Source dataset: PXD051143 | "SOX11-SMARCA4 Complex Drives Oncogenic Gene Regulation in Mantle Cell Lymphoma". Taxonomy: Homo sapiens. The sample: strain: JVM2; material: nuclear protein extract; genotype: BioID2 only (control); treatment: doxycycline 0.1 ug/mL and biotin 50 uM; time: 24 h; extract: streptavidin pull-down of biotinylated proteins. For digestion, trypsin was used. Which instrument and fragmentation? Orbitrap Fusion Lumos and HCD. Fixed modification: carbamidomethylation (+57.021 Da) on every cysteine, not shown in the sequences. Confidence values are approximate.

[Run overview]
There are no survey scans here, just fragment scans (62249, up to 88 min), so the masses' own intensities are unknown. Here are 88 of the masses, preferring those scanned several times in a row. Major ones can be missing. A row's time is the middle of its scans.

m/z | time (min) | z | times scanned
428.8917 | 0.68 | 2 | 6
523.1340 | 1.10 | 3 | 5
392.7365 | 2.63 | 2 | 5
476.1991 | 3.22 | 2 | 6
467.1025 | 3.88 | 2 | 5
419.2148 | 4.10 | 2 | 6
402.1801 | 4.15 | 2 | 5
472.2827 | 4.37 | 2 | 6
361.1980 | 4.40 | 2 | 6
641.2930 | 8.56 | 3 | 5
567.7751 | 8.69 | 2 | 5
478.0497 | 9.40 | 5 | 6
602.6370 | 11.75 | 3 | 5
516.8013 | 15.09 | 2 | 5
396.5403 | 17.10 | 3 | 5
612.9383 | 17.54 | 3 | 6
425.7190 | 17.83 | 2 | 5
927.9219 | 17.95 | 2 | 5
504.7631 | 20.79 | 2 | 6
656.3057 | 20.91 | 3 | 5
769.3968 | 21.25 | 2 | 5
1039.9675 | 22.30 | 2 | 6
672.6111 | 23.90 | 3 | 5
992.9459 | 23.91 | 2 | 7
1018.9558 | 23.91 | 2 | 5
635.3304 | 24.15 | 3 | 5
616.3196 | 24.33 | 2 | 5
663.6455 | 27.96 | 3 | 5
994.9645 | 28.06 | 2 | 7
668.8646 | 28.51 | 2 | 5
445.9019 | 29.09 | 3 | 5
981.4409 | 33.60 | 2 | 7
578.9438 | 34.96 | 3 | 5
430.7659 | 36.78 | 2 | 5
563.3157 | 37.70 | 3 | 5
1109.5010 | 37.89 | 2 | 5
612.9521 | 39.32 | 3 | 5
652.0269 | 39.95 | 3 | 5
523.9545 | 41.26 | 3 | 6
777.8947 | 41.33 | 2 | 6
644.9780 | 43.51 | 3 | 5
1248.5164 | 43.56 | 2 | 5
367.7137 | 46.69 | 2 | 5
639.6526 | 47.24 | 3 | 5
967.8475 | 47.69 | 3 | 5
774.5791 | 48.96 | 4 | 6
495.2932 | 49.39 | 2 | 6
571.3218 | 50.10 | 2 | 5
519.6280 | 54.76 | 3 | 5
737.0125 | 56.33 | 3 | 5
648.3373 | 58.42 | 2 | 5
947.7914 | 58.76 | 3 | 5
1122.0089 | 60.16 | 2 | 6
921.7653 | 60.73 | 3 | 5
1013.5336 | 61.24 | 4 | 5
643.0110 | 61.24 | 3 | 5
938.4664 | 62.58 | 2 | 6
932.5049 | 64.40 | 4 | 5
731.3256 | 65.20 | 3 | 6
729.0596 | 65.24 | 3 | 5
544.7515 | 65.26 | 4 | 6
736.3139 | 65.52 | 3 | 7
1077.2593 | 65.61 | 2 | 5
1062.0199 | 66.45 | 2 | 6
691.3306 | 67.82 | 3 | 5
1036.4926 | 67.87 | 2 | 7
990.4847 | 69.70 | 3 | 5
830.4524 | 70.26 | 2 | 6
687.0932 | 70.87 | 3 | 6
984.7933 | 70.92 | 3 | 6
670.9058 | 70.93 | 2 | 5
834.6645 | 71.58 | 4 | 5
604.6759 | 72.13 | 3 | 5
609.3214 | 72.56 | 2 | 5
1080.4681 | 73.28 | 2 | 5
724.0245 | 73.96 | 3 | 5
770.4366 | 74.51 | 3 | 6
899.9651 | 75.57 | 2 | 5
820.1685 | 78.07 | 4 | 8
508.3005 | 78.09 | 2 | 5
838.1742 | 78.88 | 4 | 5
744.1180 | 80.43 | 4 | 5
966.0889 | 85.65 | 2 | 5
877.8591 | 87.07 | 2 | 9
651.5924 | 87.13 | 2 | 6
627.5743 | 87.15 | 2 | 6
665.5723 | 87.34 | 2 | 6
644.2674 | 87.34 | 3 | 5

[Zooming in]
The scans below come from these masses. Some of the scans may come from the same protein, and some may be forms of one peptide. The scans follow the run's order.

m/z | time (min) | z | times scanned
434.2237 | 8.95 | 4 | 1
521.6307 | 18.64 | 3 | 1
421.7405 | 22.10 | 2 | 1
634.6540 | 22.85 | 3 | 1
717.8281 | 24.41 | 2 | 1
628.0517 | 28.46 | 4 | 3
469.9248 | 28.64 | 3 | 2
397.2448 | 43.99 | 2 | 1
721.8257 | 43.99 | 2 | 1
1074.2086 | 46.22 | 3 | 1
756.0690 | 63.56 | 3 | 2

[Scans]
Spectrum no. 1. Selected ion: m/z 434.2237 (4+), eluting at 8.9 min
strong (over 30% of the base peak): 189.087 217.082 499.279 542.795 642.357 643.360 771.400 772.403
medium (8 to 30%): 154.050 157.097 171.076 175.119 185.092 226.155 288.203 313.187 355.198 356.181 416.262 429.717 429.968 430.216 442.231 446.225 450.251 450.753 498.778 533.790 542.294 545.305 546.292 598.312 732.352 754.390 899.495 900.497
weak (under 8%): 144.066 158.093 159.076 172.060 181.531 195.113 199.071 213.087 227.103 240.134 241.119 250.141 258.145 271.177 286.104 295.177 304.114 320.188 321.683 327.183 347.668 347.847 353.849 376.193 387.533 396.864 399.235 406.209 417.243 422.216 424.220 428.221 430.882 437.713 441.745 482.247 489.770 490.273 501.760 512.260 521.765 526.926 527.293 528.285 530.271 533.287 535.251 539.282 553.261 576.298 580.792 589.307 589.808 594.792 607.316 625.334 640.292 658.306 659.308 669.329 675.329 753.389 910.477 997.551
Peak identities: y1 at 175.119; y2 at 288.203; y3 at 417.243; y4 at 546.292; y5 at 675.329; y6 at 732.352; y8++ at 512.260; b4 at 499.279; b4++ at 250.141; b6++ at 356.181; b7++ at 437.713; b8++ at 501.760; b9++ at 530.271; b9+++ at 353.849; b10++ at 594.792; b10+++ at 396.864; b11++ at 659.308; y1-NH3 at 158.093; y2-NH3 at 271.177; y3-H2O at 399.235; y5-NH3 at 658.306; y7-NH3++ at 422.216; b4-NH3 at 482.247; b6-NH3++ at 347.668; p-H2O++++ at 429.717; p-NH3++++ at 429.968; p-NH3++++ isotope at 430.216
Best hit: RGERPDYKGEEELR
How sure: very likely, 90%
Lower-ranked matches: none
Probable co-eluting peptide: SESPKEPEQLR (3+, m/z 433.89): b2 at 217.082; b3 at 304.114; y3 at 416.262; y4 at 545.305; y5 at 642.357; y6 at 771.400; y7 at 899.495

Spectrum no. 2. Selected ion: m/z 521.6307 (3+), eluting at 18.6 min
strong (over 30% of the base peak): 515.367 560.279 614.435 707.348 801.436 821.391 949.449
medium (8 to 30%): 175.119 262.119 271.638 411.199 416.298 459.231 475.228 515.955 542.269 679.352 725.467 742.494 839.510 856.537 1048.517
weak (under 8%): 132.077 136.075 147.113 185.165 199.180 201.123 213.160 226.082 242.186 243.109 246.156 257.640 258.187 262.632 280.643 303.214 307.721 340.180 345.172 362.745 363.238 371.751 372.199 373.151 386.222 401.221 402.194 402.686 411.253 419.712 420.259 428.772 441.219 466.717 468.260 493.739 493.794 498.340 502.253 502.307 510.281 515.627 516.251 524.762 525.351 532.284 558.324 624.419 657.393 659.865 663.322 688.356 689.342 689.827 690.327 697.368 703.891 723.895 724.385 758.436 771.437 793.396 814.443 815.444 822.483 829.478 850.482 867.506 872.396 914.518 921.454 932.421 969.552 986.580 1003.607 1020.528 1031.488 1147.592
Peak identities: y1 at 175.119; y2 at 303.214; y3 at 416.298; y4 at 515.367; y4++ at 258.187; y5 at 614.435; y5++ at 307.721; y6 at 742.494; y6++ at 371.751; y7 at 856.537; y7++ at 428.772; y8 at 1003.607; y8++ at 502.307; y12++ at 703.891; b3 at 372.199; b4 at 459.231; b5 at 560.279; b5++ at 280.643; b6 at 707.348; b7 at 821.391; b7++ at 411.199; b8 at 949.449; b8++ at 475.228; b9 at 1048.517; b9++ at 524.762; b10 at 1147.592; y4-NH3 at 498.340; y6-NH3 at 725.467; y6-NH3++ at 363.238; y7-NH3 at 839.510; y7-NH3++ at 420.259; y8-NH3 at 986.580; y8-NH3++ at 493.794; b4-H2O at 441.219; b5-H2O at 542.269; b5-H2O++ at 271.638; b6-H2O at 689.342; b6-NH3 at 690.327; b6-H2O++ at 345.172; b7-H2O++ at 402.194; b7-NH3++ at 402.686; b8-NH3 at 932.421; b8-NH3++ at 466.717; b9-NH3 at 1031.488; b9-NH3++ at 516.251; a5 at 532.284; a6 at 679.352; a7 at 793.396; a8 at 921.454; a9 at 1020.528; p-H2O+++ at 515.627; p-NH3+++ at 515.955; int VL-CO at 185.165; int VL at 213.160; int LK at 242.186; int NQ at 243.109; int FN at 262.119
Best hit: RTNSTFNQVVLKR
How sure: near certain, 99%
Lower-ranked matches: none
Protein: Large ribosomal subunit protein eL18 (RPL18, Q07020)

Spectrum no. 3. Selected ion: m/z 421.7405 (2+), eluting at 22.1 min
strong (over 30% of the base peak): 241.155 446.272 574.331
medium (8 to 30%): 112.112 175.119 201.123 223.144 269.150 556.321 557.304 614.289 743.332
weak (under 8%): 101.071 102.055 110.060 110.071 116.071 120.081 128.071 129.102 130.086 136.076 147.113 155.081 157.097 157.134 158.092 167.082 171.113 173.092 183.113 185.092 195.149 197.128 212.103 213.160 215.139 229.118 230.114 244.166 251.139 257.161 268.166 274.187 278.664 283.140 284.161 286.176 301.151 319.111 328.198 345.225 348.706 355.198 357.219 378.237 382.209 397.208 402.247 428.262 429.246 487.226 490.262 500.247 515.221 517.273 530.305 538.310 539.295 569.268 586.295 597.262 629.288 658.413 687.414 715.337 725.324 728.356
Peak identities: y1 at 175.119; b2 at 171.113; b3 at 268.166; b4 at 355.198; y1-NH3 at 158.092; y5-H2O at 557.304; imm(E) at 102.055
Best hit: VAPSELAR
How sure: toss-up, 50%
Lower-ranked matches: none of these (toss-up, 50%)
Protein: Talin rod domain-containing protein 1 (TLNRD1, Q9H1K6), if the peptide is right

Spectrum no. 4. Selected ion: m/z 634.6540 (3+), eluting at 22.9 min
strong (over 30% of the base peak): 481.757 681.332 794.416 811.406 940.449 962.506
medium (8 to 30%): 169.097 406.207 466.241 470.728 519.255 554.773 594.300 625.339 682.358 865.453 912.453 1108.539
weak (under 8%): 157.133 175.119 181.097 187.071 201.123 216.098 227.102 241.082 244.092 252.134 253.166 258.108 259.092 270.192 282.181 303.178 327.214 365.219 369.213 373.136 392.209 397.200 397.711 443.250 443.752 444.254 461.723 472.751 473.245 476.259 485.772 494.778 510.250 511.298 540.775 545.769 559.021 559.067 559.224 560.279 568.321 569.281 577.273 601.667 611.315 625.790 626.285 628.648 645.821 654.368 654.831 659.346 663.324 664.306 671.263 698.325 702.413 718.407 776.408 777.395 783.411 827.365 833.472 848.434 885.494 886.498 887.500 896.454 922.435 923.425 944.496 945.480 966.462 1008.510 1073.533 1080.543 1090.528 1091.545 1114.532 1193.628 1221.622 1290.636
Peak identities: y1 at 175.119; y2 at 303.178; y3 at 466.241; y4 at 594.300; y5 at 681.332; y6 at 794.416; y6++ at 397.711; y7 at 865.453; y8 at 962.506; y8++ at 481.757; y9 at 1091.545; b2 at 270.192; b3 at 327.214; b5 at 511.298; b6 at 568.321; b7 at 625.339; b8 at 682.358; b9 at 811.406; b9++ at 406.207; b10 at 940.449; b10++ at 470.728; b11++ at 519.255; b12 at 1108.539; b12++ at 554.773; b13 at 1221.622; b13++ at 611.315; b14++ at 654.831; y4-NH3 at 577.273; y5-H2O at 663.324; y5-NH3 at 664.306; y6-H2O at 776.408; y6-NH3 at 777.395; y7-NH3 at 848.434; y8-H2O at 944.496; y8-NH3 at 945.480; y8-H2O++ at 472.751; y8-NH3++ at 473.245; y9-H2O at 1073.533; b2-NH3 at 253.166; b9-H2O++ at 397.200; b10-H2O at 922.435; b10-NH3 at 923.425; b10-H2O++ at 461.723; b11-H2O++ at 510.250; b12-H2O at 1090.528; b12-H2O++ at 545.769; b14-H2O at 1290.636; b14-H2O++ at 645.821; a8 at 654.368; a9 at 783.411; a10 at 912.453; a12 at 1080.543; a13 at 1193.628; p-H2O+++ at 628.648; int PA at 169.097; int GE at 187.071; int LS at 201.123; int SQ at 216.098; int EP at 227.102; int EE-H2O at 241.082; int GGE at 244.092; int EE at 259.092; int PAL at 282.181; int PALS at 369.213; int GGEE at 373.136
Best hit: LRGPSGGGEEPALSQYQR
How sure: near certain, 99%
Lower-ranked matches: none
Protein: Nuclear pore complex protein Nup88 (NUP88, Q99567)

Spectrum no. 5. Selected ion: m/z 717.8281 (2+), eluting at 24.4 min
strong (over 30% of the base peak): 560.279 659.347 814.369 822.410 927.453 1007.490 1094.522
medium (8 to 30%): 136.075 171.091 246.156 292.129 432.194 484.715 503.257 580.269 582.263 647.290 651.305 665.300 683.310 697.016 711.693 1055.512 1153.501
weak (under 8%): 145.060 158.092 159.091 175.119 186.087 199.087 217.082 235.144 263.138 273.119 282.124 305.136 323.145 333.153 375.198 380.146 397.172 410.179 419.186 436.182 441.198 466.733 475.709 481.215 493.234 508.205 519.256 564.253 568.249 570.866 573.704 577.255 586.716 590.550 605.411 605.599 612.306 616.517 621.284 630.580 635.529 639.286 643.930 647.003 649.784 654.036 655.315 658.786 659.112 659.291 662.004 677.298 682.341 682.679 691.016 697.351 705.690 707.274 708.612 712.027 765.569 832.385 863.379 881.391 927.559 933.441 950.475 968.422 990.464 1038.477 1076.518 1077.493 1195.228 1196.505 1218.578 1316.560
Peak identities: y1 at 175.119; y5 at 493.234; y6 at 580.269; y7 at 651.305; y8 at 814.369; y9 at 927.453; y10 at 1055.512; y11 at 1218.578; b2 at 217.082; b3 at 380.146; b4 at 508.205; b5 at 621.284; y1-NH3 at 158.092; y4-NH3 at 419.186; y6-NH3++ at 282.124; y10-NH3 at 1038.477; y10-H2O++ at 519.256; y12-NH3++ at 658.786; imm(Y) at 136.075; y12-NH3++ isotope at 659.291
Best hit: TDYQLYASGSSSR
How sure: near certain, 99%
Lower-ranked matches: none
Protein: TAF5-like RNA polymerase II p300/CBP-associated factor-associated factor 65 kDa subunit 5L (TAF5L, O75529)

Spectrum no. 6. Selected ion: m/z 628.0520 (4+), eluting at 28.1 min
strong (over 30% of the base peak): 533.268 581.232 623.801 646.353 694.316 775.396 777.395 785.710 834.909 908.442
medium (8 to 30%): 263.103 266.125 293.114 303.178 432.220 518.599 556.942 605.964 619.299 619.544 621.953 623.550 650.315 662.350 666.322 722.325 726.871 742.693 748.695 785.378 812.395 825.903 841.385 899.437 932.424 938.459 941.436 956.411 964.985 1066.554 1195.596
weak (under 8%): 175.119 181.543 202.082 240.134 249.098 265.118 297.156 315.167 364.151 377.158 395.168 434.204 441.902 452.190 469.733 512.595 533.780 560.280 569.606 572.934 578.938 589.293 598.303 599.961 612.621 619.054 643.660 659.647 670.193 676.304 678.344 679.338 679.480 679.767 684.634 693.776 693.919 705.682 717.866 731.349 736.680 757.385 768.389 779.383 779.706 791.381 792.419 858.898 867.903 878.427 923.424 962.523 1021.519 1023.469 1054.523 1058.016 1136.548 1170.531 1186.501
Peak identities: y1 at 175.119; y2 at 303.178; y3 at 432.220; y4 at 533.268; y5 at 646.353; y6 at 775.396; y7 at 938.459; y7++ at 469.733; y8 at 1066.554; y8++ at 533.780; y9 at 1195.596; y9++ at 598.303; y10++ at 662.350; y10+++ at 441.902; y11++ at 726.871; y12++ at 777.395; y12+++ at 518.599; y13++ at 834.909; y13+++ at 556.942; y14++ at 908.442; y14+++ at 605.964; y15++ at 964.985; y15+++ at 643.660; y17++ at 1058.016; y17+++ at 705.682; y18+++ at 748.695; y19+++ at 791.381; b2 at 266.125; b3 at 395.168; b4 at 452.190; b5 at 581.232; b6 at 694.316; b7 at 841.385; b8 at 956.411; b10 at 1186.501; b12++ at 722.325; b14++ at 867.903; b14+++ at 578.938; b15++ at 932.424; b15+++ at 621.953; b16+++ at 659.647; y5-NH3++ at 315.167; y6-H2O at 757.385; y9-H2O++ at 589.293; y11-H2O++ at 717.866; y12-H2O++ at 768.389; y13-H2O++ at 825.903; y14-H2O++ at 899.437; b2-NH3 at 249.098; b3-H2O at 377.158; b6-H2O at 676.304; b14-H2O++ at 858.898; b15-H2O++ at 923.424; a6 at 666.322; p-H2O++++ at 623.550; p-NH3++++ at 623.801; int FD at 263.103; int YE-CO at 265.118; int YE at 293.114; int FDT at 364.151
Best hit: HQEGEIFDTEKEKYEITEQR
How sure: near certain, 99%
Lower-ranked matches: none
Protein: Large ribosomal subunit protein eL6 (RPL6, Q02878)

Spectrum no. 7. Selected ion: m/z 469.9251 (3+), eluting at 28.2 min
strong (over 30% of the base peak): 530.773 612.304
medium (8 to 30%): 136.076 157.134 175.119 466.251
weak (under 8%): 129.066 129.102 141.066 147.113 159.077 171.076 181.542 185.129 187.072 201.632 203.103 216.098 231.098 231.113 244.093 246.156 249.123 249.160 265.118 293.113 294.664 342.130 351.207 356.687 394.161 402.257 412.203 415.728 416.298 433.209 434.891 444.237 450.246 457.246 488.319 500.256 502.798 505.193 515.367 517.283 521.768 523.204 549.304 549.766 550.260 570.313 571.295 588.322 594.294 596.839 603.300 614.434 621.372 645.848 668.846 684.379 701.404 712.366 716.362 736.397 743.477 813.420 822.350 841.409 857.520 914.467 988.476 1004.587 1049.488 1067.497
Relative to scan 2, the neutral mass is about 155.12 Da lighter. Shared peaks include scan 2's y1, y3, y4 and y5.
Peak identities: y1 at 175.119; y3 at 416.298; y4 at 515.367; y5 at 614.434; y6 at 743.477; y7 at 857.520; y8 at 1004.587; y8++ at 502.798; y10++ at 596.839; b2 at 216.098; y10-NH3++ at 588.322
Best hit: TNSTFNQ[Deamidated]VVLKR
How sure: likely, 75%
Lower-ranked matches: TNSTFN[Deamidated]QVVLKR (long shot, 10%)
Protein: Large ribosomal subunit protein eL18 (RPL18, Q07020)

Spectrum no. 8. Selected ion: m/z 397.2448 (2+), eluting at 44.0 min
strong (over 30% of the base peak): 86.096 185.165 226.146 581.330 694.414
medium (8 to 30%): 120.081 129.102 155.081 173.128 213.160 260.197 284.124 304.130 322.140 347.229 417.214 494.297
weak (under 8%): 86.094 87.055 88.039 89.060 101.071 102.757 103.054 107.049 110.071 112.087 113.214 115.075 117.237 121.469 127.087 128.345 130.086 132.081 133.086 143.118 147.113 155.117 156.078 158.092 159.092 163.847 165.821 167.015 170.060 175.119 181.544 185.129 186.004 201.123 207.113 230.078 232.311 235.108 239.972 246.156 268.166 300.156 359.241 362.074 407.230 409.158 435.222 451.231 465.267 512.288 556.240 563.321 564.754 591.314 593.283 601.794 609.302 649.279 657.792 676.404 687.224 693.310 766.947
Peak identities: y1 at 147.113; y2 at 260.197; y3 at 347.229; y4 at 494.297; y5 at 581.330; y6 at 694.414; b2 at 213.160; y1-H2O at 129.102; y1-NH3 at 130.086; y5-H2O at 563.321; y6-H2O at 676.404; a2 at 185.165; int LS-CO at 173.128; int LS at 201.123; int SF-CO at 207.113; int SF at 235.108; int SFS-H2O at 304.130; int SFS at 322.140; int LSFS at 435.222; imm(L/I) at 86.096; imm(F) at 120.081
Best hit: VLSFSLK
How sure: near certain, 99%
Lower-ranked matches: none
Protein: 2'-5'-oligoadenylate synthase 2 (OAS2, P29728)

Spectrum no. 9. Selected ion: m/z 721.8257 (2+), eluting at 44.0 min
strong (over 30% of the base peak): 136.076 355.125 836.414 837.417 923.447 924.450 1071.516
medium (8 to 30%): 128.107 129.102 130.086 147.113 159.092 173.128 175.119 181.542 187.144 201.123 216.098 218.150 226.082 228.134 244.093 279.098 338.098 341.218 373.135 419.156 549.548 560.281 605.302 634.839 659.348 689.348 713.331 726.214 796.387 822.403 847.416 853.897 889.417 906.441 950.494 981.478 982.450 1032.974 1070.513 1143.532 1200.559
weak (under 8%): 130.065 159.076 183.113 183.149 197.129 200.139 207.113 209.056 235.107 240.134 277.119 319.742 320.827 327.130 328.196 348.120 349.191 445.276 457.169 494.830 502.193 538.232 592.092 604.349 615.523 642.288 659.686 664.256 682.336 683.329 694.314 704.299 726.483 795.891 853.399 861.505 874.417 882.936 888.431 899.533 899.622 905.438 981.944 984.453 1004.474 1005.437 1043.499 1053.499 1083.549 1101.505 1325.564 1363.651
Peak identities: y1 at 147.113; y4 at 445.276; y6 at 689.348; y7 at 836.414; y8 at 923.447; y9 at 1070.513; b2 at 244.093; b3 at 373.135; y1-H2O at 129.102; y1-NH3 at 130.086; y8-H2O at 905.438; b2-H2O at 226.082; b3-H2O at 355.125; b4-H2O at 502.193; a2 at 216.098; y7 isotope at 837.417
Best hit: ENEFSFEDNAIK
How sure: very likely, 95%
Lower-ranked matches: none
Protein: Chromodomain-helicase-DNA-binding protein 3 (CHD3, Q12873)

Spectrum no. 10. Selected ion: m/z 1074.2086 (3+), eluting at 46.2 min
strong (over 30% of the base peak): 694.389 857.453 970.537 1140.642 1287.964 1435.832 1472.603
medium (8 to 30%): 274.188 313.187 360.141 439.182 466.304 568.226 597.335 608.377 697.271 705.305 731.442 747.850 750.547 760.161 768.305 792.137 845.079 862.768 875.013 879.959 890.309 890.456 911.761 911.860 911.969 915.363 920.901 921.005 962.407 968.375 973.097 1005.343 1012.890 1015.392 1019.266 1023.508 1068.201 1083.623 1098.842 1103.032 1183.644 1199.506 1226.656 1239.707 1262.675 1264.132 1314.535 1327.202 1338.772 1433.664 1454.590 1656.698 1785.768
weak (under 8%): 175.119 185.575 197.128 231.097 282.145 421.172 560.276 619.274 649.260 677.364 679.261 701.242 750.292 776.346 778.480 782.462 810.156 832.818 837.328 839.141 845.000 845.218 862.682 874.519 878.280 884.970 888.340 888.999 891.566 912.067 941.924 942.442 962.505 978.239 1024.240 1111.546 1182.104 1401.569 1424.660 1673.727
Peak identities: none made
Best hit: not identified

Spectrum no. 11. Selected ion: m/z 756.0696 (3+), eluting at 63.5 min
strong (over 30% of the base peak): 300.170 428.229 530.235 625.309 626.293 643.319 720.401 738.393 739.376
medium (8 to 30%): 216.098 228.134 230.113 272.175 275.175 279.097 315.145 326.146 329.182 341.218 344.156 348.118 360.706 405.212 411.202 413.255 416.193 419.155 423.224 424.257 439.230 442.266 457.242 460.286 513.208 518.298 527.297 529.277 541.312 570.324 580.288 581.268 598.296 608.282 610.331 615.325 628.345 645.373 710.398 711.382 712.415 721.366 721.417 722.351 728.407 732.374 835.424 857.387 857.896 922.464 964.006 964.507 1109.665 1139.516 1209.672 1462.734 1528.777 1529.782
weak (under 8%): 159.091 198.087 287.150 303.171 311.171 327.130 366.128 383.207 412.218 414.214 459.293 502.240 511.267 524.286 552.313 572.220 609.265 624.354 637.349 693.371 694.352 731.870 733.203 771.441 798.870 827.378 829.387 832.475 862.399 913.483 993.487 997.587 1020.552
Peak identities: y4 at 460.286; y6 at 720.401; y6++ at 360.706; y7 at 835.424; y8 at 922.464; y10 at 1139.516; y13 at 1462.734; y13++ at 731.870; y16++ at 913.483; y17++ at 964.006; y18++ at 1020.552; y5-H2O++ at 303.171; b4-H2O at 423.224; b10-H2O at 1109.665; b14-H2O at 1528.777; y13++ isotope at 732.374; y17++ isotope at 964.507; b14-H2O isotope at 1529.782
Best hit: EPLTIIHPLLGCSDPYALTR
How sure: very likely, 90%
Lower-ranked matches: none
Protein: DNA repair endonuclease XPF (ERCC4, Q92889)

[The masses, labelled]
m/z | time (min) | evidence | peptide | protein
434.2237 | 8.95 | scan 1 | RGERPDYKGEEELR | -
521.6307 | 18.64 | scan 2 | RTNSTFNQVVLKR | RPL18
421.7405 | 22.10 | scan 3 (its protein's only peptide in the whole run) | VAPSELAR (uncertain) | TLNRD1, if the peptide is right (rests on one peptide)
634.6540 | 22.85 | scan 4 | LRGPSGGGEEPALSQYQR | NUP88
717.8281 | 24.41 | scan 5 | TDYQLYASGSSSR | TAF5L
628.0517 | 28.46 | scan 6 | HQEGEIFDTEKEKYEITEQR | RPL6
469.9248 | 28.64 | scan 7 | TNSTFNQ[Deamidated]VVLKR (site uncertain) | RPL18
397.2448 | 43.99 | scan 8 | VLSFSLK | OAS2
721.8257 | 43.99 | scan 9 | ENEFSFEDNAIK | CHD3
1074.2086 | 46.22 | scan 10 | unknown | -
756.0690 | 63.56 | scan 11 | EPLTIIHPLLGCSDPYALTR | ERCC4

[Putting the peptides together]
- Scans 2 and 7: 2 peptides of Large ribosomal subunit protein eL18 (RPL18, Q07020). These scans cover residues 38-50 of its 188 residues.